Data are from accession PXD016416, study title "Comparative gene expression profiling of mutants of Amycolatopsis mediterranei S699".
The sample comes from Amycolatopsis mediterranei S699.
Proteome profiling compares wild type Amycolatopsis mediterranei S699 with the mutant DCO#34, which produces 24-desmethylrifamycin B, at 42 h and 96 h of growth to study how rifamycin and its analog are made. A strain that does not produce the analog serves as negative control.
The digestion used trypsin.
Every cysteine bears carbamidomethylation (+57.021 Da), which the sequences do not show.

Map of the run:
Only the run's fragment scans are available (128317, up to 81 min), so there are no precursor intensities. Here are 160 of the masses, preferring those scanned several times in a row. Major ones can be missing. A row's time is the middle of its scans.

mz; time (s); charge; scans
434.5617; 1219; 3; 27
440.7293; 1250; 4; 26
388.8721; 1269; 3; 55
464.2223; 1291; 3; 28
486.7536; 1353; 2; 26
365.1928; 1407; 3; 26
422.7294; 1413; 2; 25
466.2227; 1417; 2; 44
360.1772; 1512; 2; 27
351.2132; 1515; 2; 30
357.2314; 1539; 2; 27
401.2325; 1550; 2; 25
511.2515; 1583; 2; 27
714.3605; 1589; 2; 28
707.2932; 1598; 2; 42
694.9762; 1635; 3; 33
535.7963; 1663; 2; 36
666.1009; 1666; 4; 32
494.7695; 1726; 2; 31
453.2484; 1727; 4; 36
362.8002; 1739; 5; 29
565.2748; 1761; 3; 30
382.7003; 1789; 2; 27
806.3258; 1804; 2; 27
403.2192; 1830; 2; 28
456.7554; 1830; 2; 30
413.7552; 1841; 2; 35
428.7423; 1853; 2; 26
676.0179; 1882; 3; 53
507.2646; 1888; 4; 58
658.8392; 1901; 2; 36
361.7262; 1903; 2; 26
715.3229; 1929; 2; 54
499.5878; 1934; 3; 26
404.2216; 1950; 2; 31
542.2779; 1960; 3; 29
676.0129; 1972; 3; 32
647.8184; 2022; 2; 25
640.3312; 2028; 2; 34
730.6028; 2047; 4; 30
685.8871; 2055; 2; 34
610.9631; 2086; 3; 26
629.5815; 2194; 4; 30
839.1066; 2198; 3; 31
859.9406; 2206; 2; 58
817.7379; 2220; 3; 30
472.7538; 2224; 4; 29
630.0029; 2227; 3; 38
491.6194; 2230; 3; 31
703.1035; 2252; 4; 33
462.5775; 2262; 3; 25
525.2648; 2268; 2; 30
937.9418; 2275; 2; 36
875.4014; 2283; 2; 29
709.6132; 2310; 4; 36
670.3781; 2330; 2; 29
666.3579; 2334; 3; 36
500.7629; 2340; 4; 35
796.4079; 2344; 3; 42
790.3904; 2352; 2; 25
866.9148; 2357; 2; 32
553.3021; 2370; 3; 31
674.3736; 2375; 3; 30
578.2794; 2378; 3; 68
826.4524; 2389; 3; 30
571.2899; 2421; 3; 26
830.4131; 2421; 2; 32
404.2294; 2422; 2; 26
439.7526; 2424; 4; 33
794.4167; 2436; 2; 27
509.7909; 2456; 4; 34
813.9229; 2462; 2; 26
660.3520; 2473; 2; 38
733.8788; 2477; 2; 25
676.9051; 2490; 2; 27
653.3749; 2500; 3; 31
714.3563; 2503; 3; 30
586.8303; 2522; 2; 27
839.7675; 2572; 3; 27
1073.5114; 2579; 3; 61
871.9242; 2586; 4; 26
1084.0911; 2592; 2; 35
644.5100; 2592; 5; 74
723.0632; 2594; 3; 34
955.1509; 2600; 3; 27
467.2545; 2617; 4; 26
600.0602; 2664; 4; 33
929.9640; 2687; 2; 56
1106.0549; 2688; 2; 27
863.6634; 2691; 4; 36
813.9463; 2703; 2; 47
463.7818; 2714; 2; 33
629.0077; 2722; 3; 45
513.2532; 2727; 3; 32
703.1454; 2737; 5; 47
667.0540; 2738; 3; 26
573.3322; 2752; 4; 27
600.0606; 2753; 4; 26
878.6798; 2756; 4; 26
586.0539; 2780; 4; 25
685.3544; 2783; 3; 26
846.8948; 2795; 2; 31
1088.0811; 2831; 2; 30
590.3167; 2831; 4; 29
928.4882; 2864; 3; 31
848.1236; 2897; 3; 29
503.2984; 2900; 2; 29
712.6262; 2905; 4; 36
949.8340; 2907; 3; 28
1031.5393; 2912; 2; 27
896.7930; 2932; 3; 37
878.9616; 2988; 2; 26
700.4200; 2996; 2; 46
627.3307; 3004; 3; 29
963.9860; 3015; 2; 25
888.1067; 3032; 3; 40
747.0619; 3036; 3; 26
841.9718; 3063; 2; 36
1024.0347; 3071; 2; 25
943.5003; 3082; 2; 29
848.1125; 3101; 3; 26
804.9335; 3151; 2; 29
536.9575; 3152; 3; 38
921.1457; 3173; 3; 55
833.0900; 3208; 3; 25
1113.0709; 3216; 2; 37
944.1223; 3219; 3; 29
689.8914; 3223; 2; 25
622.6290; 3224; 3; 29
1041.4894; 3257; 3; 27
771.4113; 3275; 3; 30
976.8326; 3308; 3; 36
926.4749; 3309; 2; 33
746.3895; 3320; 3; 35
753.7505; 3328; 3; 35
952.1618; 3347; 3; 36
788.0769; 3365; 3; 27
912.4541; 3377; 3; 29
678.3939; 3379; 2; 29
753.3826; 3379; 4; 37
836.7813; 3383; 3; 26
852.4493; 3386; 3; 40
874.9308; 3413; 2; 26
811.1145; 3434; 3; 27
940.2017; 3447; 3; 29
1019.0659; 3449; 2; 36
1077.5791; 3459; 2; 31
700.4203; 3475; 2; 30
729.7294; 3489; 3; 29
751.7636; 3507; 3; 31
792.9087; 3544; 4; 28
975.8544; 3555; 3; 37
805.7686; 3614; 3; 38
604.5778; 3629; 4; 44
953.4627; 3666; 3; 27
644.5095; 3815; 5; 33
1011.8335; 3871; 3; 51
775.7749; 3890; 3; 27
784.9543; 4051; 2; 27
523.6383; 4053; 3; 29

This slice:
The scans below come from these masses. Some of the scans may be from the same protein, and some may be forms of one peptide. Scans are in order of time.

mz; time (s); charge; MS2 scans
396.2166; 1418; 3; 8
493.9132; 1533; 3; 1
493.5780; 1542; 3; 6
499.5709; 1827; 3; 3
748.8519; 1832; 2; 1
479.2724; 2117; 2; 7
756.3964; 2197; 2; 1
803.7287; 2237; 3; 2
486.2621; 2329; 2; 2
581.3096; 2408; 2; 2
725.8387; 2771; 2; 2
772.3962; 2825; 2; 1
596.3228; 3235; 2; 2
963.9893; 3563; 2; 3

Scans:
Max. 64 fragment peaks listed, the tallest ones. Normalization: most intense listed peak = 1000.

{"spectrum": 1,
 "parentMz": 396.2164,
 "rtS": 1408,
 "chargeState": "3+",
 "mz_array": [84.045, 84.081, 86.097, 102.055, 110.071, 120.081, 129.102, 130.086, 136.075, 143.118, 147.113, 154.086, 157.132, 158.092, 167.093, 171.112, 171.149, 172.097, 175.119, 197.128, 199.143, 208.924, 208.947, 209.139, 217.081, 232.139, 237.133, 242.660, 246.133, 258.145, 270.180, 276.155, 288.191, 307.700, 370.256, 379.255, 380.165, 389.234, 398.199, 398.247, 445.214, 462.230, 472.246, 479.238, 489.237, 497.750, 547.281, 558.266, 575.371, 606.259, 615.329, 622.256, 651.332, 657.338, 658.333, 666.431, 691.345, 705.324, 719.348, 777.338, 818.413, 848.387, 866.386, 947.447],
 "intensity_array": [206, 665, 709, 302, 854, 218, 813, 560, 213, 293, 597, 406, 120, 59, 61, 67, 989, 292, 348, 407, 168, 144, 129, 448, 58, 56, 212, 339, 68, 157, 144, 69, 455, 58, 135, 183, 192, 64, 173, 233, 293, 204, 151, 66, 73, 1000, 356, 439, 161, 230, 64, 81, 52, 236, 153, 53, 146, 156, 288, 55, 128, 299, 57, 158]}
Proposed peptide: unidentified

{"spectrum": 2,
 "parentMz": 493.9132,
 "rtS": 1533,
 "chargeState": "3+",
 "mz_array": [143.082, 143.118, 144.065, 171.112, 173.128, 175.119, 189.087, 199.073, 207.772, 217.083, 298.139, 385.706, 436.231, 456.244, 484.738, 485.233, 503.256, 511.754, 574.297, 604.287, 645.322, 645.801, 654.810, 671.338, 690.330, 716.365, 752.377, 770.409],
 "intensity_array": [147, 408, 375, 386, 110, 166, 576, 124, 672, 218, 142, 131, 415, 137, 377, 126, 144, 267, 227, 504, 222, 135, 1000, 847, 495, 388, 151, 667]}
Proposed peptide: VATGQSTTASDRER via the M+1 peak (90%)
Source protein: Lysyl tRNA synthetase-like protein (RAM_15770, A0A9R0NVX0)
Fragment matches: y(1) 175.119, y(9)++ 511.754, y(11)++ 604.287, y(12)++ 654.810, y(13)++ 690.330, b(2) 171.112, b(7) 645.322, y(12)-H2O++ 645.801, a(2) 143.118

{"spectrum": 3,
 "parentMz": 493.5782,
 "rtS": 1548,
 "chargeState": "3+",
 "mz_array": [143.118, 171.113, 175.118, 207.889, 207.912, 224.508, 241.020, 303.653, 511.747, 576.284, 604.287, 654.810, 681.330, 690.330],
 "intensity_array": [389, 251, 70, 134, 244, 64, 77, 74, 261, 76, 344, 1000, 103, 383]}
Proposed peptide: VATGQSTTASDRER (90%)
Source protein: Lysyl tRNA synthetase-like protein (RAM_15770, A0A9R0NVX0)
Fragment matches: y(1) 175.118, y(9)++ 511.747, y(11)++ 604.287, y(12)++ 654.810, y(13)++ 690.330, b(2) 171.113, y(13)-H2O++ 681.330, a(2) 143.118

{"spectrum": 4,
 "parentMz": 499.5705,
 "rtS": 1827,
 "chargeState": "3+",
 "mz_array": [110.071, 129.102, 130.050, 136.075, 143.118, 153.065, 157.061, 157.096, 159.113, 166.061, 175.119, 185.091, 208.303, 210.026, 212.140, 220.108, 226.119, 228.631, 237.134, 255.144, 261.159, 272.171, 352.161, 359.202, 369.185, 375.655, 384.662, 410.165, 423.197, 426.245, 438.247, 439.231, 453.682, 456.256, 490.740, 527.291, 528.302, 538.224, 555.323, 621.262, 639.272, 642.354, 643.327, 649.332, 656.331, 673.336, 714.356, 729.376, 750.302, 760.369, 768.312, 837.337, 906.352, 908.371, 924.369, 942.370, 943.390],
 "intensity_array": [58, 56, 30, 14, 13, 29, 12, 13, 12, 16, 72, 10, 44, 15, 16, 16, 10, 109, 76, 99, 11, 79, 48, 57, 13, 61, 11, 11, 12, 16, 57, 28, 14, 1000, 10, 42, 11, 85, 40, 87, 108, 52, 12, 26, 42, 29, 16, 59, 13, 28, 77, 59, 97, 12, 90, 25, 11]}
Proposed peptide: VHDADTESSVPSPR (99%)
Source protein: Lysyl tRNA synthetase-like protein (RAM_15770, A0A9R0NVX0)
Fragment matches: y(1) 175.119, y(2) 272.171, y(3) 359.202, y(4) 456.256, y(4)++ 228.631, y(5) 555.323, y(6) 642.354, b(2) 237.134, b(3) 352.161, b(4) 423.197, b(5) 538.224, b(6) 639.272, b(7) 768.312, b(7)++ 384.662, b(9) 942.370, y(2)-NH3 255.144, y(4)-H2O 438.247, y(4)-NH3 439.231, b(6)-H2O 621.262, b(7)-H2O 750.302, b(7)-H2O++ 375.655, b(8)-H2O 837.337, b(9)-H2O 924.369, internal PS-CO 157.096, internal PS 185.091, H immonium 110.071

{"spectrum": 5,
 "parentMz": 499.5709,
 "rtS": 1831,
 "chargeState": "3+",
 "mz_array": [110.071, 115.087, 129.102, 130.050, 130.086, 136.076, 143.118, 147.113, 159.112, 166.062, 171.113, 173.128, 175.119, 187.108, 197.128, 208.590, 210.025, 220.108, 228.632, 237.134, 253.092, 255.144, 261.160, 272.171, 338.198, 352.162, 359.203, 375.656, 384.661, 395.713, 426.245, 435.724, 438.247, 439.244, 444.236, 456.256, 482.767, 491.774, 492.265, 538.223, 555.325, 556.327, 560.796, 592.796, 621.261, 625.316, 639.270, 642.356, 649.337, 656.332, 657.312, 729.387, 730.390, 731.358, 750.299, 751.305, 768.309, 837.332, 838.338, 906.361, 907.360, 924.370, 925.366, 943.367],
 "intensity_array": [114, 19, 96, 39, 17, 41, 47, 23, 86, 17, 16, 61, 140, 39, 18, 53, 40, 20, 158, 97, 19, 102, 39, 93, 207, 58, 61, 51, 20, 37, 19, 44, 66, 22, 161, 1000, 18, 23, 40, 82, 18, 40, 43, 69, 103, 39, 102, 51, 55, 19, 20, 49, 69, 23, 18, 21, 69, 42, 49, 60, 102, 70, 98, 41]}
Same precursor as scan 4 and at about the same time. Shared peaks include that scan's b(7)++, y(1), y(2), y(3), y(4), y(4)++, y(5) and y(6).
Proposed peptide: VHDADTESSVPSPR (99%)
Source protein: Lysyl tRNA synthetase-like protein (RAM_15770, A0A9R0NVX0)
Fragment matches: y(1) 175.119, y(2) 272.171, y(3) 359.203, y(4) 456.256, y(4)++ 228.632, y(5) 555.325, y(6) 642.356, y(7) 729.387, b(2) 237.134, b(3) 352.162, b(5) 538.223, b(6) 639.270, b(7) 768.309, b(7)++ 384.661, y(2)-NH3 255.144, y(4)-H2O 438.247, b(6)-H2O 621.261, b(7)-H2O 750.299, b(7)-H2O++ 375.656, b(8)-H2O 837.332, b(9)-H2O 924.370, internal SV-CO 159.112, internal SV 187.108, internal VP 197.128, internal HD 253.092, H immonium 110.071

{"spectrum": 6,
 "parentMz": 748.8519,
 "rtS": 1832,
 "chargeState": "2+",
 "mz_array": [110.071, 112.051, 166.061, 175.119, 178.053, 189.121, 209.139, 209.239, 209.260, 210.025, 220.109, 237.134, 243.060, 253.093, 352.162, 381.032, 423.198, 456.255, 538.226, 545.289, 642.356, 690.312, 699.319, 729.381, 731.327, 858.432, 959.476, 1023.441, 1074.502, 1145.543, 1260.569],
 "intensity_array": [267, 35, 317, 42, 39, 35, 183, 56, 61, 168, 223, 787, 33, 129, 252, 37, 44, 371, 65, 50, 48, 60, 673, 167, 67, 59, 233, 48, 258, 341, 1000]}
Same neutral mass as scan 4, in a different charge state and at about the same time. The peaks in common include that scan's b(2), b(3), b(4), b(5), y(1), y(4) and y(6).
Proposed peptide: VHDADTESSVPSPR (99%)
Source protein: Lysyl tRNA synthetase-like protein (RAM_15770, A0A9R0NVX0)
Fragment matches: y(1) 175.119, y(4) 456.255, y(6) 642.356, y(7) 729.381, y(8) 858.432, y(9) 959.476, y(10) 1074.502, y(11) 1145.543, y(12) 1260.569, y(13)++ 699.319, b(2) 237.134, b(3) 352.162, b(4) 423.198, b(5) 538.226, y(13)-H2O++ 690.312, b(10)-H2O 1023.441, a(2) 209.139, internal HD 253.093, H immonium 110.071

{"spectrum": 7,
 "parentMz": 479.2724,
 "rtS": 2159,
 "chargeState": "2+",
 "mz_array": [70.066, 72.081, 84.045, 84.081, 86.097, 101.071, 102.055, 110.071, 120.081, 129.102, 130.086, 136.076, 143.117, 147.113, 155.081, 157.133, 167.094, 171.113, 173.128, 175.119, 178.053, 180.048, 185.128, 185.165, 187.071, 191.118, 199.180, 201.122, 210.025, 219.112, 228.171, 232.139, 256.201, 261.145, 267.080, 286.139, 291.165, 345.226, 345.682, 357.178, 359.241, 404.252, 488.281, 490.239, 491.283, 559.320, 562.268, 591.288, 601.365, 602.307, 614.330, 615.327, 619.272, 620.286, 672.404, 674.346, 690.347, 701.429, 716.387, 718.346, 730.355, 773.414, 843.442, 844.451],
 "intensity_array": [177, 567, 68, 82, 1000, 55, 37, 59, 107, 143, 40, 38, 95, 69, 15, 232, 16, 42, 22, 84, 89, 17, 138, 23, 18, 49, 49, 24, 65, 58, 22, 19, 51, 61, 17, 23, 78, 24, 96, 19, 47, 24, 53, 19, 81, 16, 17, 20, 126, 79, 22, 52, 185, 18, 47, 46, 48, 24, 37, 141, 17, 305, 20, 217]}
Proposed peptide: LAGDLELAR (99%)
Source protein: Serine protease (RAM_31450, A0A9R0P1Y7)
Fragment matches: y(1) 175.119, y(3) 359.241, y(4) 488.281, y(5) 601.365, y(6) 716.387, y(7) 773.414, y(8) 844.451, b(2) 185.128, b(4) 357.178, a(2) 157.133, internal GDL 286.139, E-H2O immonium 84.045, L/I immonium 86.097, E immonium 102.055
Further peaks fit a co-eluting peptide: AFRDEVVQSIGSK, charge 3, m/z 479.26; its peaks: y(1) 147.113, b(2) 219.112, y(3) 291.165, y(4) 404.252, b(4) 490.239, y(5) 491.283, b(6) 718.346

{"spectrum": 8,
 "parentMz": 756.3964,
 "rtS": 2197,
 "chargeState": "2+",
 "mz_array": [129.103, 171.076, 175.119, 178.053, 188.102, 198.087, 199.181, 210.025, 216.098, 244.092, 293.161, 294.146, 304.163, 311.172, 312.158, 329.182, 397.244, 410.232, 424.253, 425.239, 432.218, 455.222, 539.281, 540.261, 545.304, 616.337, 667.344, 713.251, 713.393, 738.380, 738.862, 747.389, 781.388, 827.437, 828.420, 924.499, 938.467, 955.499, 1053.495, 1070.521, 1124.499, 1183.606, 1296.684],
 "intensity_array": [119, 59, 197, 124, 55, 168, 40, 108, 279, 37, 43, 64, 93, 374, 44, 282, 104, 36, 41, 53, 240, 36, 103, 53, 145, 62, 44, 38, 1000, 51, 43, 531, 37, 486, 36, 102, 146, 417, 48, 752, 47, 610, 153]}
Proposed peptide: QSIIDQNPALQER (99%)
Source protein: TetR family transcriptional regulator (RAM_04730, A0A9R0NRQ3)
Fragment matches: y(1) 175.119, y(2) 304.163, y(3) 432.218, y(4) 545.304, y(5) 616.337, y(6) 713.393, y(7) 827.437, y(8) 955.499, y(9) 1070.521, y(10) 1183.606, y(11) 1296.684, b(2) 216.098, b(3) 329.182, y(8)-NH3 938.467, y(9)-NH3 1053.495, b(2)-H2O 198.087, b(3)-H2O 311.172, b(3)-NH3 312.158, b(4)-H2O 424.253, b(4)-NH3 425.239, b(5)-H2O 539.281, b(5)-NH3 540.261, b(6)-H2O 667.344, b(7)-H2O 781.388, a(2) 188.102, precursor-H2O++ 747.389, internal DQ 244.092

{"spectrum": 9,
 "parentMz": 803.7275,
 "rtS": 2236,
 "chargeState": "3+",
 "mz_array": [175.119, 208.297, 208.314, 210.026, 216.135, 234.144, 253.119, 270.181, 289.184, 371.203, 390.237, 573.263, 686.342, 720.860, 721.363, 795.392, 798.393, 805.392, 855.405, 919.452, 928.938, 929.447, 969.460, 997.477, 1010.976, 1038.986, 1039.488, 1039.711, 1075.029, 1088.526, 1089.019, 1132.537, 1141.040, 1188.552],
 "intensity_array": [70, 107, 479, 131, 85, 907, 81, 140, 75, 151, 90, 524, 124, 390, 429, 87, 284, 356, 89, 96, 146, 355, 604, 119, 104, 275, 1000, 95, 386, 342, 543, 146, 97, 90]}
Proposed peptide: RVDSDLPADSSPRPDTFYGVSK (90%)
Source protein: NAD-dependent epimerase/dehydratase (RAM_30655, A0A9R0UBA3)
Fragment matches: y(2) 234.144, y(4) 390.237, y(13)++ 720.860, b(3) 371.203, b(5) 573.263, b(6) 686.342, b(9) 969.460, b(16)++ 855.405, b(17)++ 928.938, b(19)++ 1038.986, b(20)++ 1088.526, y(2)-H2O 216.135, y(19)-H2O++ 1010.976, y(13)++ isotope 721.363, b(20)++ isotope 1089.019

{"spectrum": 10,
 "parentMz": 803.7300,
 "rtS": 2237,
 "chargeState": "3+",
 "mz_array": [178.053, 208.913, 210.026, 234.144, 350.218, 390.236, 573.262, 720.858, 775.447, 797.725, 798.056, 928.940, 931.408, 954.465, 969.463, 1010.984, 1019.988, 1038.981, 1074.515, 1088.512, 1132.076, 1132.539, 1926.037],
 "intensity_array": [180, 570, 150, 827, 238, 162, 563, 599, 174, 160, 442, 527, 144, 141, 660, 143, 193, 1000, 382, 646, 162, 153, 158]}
Same precursor as scan 9 and at about the same time. The peaks in common include scan 9's b(5), b(9), b(17)++, b(19)++, b(20)++, y(2), y(4) and y(13)++.
Proposed peptide: RVDSDLPADSSPRPDTFYGVSK (90%)
Source protein: NAD-dependent epimerase/dehydratase (RAM_30655, A0A9R0UBA3)
Fragment matches: y(2) 234.144, y(4) 390.236, y(13)++ 720.858, y(19)++ 1019.988, b(5) 573.262, b(9) 969.463, b(17)++ 928.940, b(19)++ 1038.981, b(20)++ 1088.512, y(19)-H2O++ 1010.984, precursor-H2O+++ 797.725, precursor-NH3+++ 798.056

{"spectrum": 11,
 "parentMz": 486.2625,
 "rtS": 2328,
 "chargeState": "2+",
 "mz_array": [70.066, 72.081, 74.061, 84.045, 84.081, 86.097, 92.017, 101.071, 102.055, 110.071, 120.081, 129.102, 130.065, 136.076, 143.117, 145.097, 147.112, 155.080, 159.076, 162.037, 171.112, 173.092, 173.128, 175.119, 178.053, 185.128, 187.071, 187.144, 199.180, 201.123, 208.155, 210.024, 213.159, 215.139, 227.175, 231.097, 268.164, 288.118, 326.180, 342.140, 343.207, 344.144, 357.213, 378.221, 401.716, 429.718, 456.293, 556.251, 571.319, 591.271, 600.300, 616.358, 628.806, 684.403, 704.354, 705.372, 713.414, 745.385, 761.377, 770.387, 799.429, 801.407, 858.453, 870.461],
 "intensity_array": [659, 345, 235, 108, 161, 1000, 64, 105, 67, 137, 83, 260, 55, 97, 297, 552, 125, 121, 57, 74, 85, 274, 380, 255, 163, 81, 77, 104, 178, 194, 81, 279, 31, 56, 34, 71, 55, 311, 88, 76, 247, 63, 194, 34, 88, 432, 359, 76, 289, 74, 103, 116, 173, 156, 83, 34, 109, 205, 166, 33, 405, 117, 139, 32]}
Proposed peptide: TADLDIPAR (99%)
Source protein: Thiamine-monophosphate kinase (thiL, A0A9R0NTB7)
Fragment matches: y(1) 175.119, y(3) 343.207, y(4) 456.293, y(5) 571.319, y(6) 684.403, y(7) 799.429, y(8) 870.461, b(2) 173.092, b(3) 288.118, y(3)-NH3 326.180, b(2)-H2O 155.080, a(1) 74.061, a(2) 145.097, internal AD-CO 159.076, internal AD 187.071, internal DLD 344.144, P immonium 70.066, L/I immonium 86.097

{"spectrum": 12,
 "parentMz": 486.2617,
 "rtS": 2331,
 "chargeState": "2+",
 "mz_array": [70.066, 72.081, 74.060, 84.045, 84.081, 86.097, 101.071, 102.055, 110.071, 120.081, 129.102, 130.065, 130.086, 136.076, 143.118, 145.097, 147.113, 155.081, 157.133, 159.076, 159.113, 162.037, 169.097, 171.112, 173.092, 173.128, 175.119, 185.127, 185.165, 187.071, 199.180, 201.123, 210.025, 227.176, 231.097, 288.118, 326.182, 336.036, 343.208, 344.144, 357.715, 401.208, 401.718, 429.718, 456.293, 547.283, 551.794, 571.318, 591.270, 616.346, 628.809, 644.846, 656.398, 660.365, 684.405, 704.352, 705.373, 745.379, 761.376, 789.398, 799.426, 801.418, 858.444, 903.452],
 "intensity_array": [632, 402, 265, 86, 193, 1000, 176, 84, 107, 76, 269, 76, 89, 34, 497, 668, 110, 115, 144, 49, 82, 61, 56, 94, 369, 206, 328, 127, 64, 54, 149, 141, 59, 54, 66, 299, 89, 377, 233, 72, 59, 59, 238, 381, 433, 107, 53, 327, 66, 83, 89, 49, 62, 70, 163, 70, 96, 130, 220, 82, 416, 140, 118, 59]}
Same precursor as scan 11 and at about the same time. The peaks in common include scan 11's b(2), b(3), y(1), y(3), y(4), y(5), y(6) and y(7).
Proposed peptide: TADLDIPAR (99%)
Source protein: Thiamine-monophosphate kinase (thiL, A0A9R0NTB7)
Fragment matches: y(1) 175.119, y(3) 343.208, y(4) 456.293, y(5) 571.318, y(6) 684.405, y(7) 799.426, b(2) 173.092, b(3) 288.118, b(4) 401.208, y(3)-NH3 326.182, b(2)-H2O 155.081, a(1) 74.060, a(2) 145.097, internal AD-CO 159.076, internal PA 169.097, internal AD 187.071, internal DLD 344.144, P immonium 70.066, L/I immonium 86.097

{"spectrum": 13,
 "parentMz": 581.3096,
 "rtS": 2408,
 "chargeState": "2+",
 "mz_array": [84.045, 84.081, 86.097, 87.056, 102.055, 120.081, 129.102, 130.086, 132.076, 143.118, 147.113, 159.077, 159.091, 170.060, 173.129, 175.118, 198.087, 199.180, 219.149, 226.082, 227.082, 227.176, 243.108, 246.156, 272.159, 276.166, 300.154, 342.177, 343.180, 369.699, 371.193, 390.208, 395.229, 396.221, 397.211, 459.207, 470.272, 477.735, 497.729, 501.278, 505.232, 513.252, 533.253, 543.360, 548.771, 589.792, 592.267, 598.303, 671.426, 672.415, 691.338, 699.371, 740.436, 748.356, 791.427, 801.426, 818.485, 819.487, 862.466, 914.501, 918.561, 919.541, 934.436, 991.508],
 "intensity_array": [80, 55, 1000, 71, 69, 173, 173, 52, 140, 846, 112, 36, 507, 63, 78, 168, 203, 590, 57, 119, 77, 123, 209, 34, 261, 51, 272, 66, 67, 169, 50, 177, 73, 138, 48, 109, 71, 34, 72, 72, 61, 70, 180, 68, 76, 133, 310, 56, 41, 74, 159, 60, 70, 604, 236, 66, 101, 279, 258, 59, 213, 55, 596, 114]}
Proposed peptide: LIWGVSDNTR via the M+1 peak (99%)
Source protein: NAD-dependent epimerase/dehydratase (RAM_30655, A0A9R0UBA3)
Fragment matches: y(1) 175.118, y(2) 276.166, y(3) 390.208, y(4) 505.232, y(5) 592.267, y(6) 691.338, y(7) 748.356, y(8) 934.436, b(2) 227.176, b(4) 470.272, y(8)-NH3++ 459.207, a(2) 199.180, L/I immonium 86.097, N immonium 87.056, W immonium 159.091

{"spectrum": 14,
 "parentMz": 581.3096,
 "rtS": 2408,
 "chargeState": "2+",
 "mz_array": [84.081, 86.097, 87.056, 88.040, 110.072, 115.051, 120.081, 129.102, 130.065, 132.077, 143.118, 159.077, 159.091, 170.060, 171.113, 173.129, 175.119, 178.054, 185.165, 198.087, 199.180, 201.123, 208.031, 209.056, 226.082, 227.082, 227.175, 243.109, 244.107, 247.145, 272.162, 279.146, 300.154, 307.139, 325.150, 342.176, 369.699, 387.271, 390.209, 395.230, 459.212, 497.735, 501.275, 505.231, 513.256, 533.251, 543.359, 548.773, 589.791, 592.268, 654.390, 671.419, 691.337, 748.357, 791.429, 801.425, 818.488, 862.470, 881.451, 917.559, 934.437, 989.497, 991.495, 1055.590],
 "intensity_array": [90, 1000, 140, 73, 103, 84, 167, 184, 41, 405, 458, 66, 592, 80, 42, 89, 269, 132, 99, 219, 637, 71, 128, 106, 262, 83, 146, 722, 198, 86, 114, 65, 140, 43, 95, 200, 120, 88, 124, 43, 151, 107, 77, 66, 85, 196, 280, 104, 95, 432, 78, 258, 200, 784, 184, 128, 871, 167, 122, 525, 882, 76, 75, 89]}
Proposed peptide: LIWGVSDNTR via the M+1 peak (99%)
Source protein: NAD-dependent epimerase/dehydratase (RAM_30655, A0A9R0UBA3)
Fragment matches: y(1) 175.119, y(3) 390.209, y(4) 505.231, y(5) 592.268, y(6) 691.337, y(7) 748.357, y(8) 934.437, b(2) 227.175, y(8)-NH3++ 459.212, a(2) 199.180, L/I immonium 86.097, N immonium 87.056, D immonium 88.040, W immonium 159.091

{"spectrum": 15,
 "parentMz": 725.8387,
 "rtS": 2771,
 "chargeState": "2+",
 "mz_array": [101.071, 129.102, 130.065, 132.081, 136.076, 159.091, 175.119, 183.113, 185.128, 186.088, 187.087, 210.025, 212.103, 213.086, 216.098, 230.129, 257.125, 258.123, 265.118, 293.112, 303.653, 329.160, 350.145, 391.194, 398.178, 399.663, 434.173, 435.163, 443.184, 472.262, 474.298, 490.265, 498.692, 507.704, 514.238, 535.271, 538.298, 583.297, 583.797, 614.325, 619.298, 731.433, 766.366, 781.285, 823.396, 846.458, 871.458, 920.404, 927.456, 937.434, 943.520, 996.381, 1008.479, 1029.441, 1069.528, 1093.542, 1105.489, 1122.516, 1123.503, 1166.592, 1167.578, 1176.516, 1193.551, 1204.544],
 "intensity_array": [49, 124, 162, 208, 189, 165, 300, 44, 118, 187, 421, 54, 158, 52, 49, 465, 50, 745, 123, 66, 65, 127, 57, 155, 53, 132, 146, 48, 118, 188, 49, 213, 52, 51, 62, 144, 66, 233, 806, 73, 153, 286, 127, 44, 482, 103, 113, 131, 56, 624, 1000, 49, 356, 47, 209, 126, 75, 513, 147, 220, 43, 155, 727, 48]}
Proposed peptide: AWANANGFEVSER (99%)
Source protein: Lysyl tRNA synthetase-like protein (RAM_15770, A0A9R0NVX0)
Fragment matches: y(1) 175.119, y(3) 391.194, y(4) 490.265, y(5) 619.298, y(6) 766.366, y(7) 823.396, y(8) 937.434, y(9) 1008.479, y(10) 1122.516, y(11) 1193.551, b(2) 258.123, b(3) 329.160, b(5) 514.238, y(8)-NH3 920.404, y(10)-NH3 1105.489, y(11)-NH3 1176.516, a(2) 230.129, internal AN 186.088, internal ANA 257.125, W immonium 159.091

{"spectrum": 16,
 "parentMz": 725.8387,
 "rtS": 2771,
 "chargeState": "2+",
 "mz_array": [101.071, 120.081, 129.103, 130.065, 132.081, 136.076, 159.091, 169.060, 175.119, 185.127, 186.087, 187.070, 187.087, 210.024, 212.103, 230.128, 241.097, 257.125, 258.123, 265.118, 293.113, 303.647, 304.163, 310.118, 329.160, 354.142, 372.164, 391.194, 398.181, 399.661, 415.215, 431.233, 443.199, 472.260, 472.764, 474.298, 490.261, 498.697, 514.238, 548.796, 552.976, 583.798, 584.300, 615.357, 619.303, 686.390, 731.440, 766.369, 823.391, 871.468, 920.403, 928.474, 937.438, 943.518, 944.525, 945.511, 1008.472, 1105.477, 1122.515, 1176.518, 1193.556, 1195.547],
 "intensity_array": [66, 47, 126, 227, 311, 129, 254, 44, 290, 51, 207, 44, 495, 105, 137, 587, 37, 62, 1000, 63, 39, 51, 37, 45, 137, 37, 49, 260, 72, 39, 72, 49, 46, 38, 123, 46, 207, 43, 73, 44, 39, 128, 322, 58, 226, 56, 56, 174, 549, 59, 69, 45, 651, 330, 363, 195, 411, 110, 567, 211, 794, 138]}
Same precursor as scan 15 and at about the same time. Recurring here: scan 15's y(4), y(5), y(6), y(7), y(8), y(9), y(10) and y(11).
Proposed peptide: AWANANGFEVSER (99%)
Source protein: Lysyl tRNA synthetase-like protein (RAM_15770, A0A9R0NVX0)
Fragment matches: y(1) 175.119, y(2) 304.163, y(3) 391.194, y(4) 490.261, y(5) 619.303, y(6) 766.369, y(7) 823.391, y(8) 937.438, y(9) 1008.472, y(10) 1122.515, y(11) 1193.556, b(2) 258.123, b(3) 329.160, b(4) 443.199, b(5) 514.238, y(8)-NH3 920.403, y(10)-NH3 1105.477, y(11)-NH3 1176.518, a(2) 230.128, internal AN 186.087, internal ANA 257.125, internal WAN 372.164, F immonium 120.081, W immonium 159.091

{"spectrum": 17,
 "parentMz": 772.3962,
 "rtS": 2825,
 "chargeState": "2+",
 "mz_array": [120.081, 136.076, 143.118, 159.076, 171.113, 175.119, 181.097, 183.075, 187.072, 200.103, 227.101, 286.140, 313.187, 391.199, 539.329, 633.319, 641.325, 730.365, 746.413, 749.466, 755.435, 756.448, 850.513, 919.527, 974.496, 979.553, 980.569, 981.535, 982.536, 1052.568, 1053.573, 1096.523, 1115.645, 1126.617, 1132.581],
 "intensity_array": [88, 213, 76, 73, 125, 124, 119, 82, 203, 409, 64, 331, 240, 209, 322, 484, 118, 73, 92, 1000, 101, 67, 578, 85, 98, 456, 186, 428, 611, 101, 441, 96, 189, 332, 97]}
Proposed peptide: IGSCFETPLPLGPR (90%)
Source protein: NAD-dependent epimerase/dehydratase (RAM_30655, A0A9R0UBA3)
Fragment matches: y(1) 175.119, y(5) 539.329, y(7) 749.466, y(8) 850.513, y(9) 979.553, y(10) 1126.617, b(2) 171.113, a(2) 143.118, F immonium 120.081
Further peaks fit a co-eluting peptide: VGYAVAPEPIADALR, charge 2, m/z 771.42; its peaks: b(4) 391.199, y(7) 755.435, y(9) 981.535, y(10) 1052.568

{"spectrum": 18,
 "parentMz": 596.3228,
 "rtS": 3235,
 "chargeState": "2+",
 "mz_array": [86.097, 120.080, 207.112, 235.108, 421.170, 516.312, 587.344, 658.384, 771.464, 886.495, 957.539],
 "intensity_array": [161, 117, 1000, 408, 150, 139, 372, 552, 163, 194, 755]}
Proposed peptide: SFADIAAEVLR (99%)
Source protein: TetR family transcriptional regulator (RAM_04730, A0A9R0NRQ3)
Fragment matches: y(4) 516.312, y(5) 587.344, y(6) 658.384, y(7) 771.464, y(8) 886.495, y(9) 957.539, b(2) 235.108, b(4) 421.170, a(2) 207.112, L/I immonium 86.097, F immonium 120.080

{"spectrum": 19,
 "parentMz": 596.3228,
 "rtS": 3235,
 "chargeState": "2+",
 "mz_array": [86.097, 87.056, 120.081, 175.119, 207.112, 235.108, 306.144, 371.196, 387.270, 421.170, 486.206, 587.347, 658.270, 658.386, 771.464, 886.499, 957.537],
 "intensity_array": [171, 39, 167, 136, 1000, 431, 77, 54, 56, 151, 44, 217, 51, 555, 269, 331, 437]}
The same precursor as scan 18 and at about the same time. Shared peaks include scan 18's b(2), b(4), y(5), y(6), y(7), y(8) and y(9).
Proposed peptide: SFADIAAEVLR (99%)
Source protein: TetR family transcriptional regulator (RAM_04730, A0A9R0NRQ3)
Fragment matches: y(1) 175.119, y(3) 387.270, y(5) 587.347, y(6) 658.386, y(7) 771.464, y(8) 886.499, y(9) 957.537, b(2) 235.108, b(3) 306.144, b(4) 421.170, a(2) 207.112, L/I immonium 86.097, F immonium 120.081

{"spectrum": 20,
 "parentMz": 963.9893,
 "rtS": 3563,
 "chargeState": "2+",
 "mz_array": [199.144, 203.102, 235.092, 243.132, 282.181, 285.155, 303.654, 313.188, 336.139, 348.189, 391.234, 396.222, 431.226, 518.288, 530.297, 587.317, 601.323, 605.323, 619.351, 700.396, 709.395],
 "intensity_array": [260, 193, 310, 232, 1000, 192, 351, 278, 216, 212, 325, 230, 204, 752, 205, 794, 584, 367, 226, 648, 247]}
Proposed peptide: unassigned

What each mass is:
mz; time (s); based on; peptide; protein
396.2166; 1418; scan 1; unlabelled; -
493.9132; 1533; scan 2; VATGQSTTASDRER via the M+1 peak; Lysyl tRNA synthetase-like protein (A0A9R0NVX0)
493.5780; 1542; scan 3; VATGQSTTASDRER; Lysyl tRNA synthetase-like protein (A0A9R0NVX0)
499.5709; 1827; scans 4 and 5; VHDADTESSVPSPR; Lysyl tRNA synthetase-like protein (A0A9R0NVX0)
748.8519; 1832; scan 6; VHDADTESSVPSPR; Lysyl tRNA synthetase-like protein (A0A9R0NVX0)
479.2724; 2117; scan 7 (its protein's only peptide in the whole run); LAGDLELAR; Serine protease (A0A9R0P1Y7) (rests on one peptide)
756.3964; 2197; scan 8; QSIIDQNPALQER; TetR family transcriptional regulator (A0A9R0NRQ3)
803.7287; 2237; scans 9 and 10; RVDSDLPADSSPRPDTFYGVSK; NAD-dependent epimerase/dehydratase (A0A9R0UBA3)
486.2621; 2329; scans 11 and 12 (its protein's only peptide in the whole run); TADLDIPAR; thiL (rests on one peptide)
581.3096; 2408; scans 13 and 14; LIWGVSDNTR via the M+1 peak; NAD-dependent epimerase/dehydratase (A0A9R0UBA3)
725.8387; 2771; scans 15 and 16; AWANANGFEVSER; Lysyl tRNA synthetase-like protein (A0A9R0NVX0)
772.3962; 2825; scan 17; IGSCFETPLPLGPR; NAD-dependent epimerase/dehydratase (A0A9R0UBA3)
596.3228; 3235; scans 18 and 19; SFADIAAEVLR; TetR family transcriptional regulator (A0A9R0NRQ3)
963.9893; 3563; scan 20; unlabelled; -

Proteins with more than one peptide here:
- Scans 2, 3, 4, 5, 6, 15 and 16: 3 peptides of Lysyl tRNA synthetase-like protein (RAM_15770, A0A9R0NVX0). These scans cover residues 64-77, 83-95 and 109-122 of its 132 residues.
- Scans 8, 18 and 19: 2 peptides of TetR family transcriptional regulator (RAM_04730, A0A9R0NRQ3). These scans cover residues 106-118 and 170-180 of its 195 residues.
- Scans 9, 10, 13, 14 and 17: 3 peptides of NAD-dependent epimerase/dehydratase (RAM_30655, A0A9R0UBA3). These scans cover residues 119-140, 163-176 and 204-213 of its 268 residues.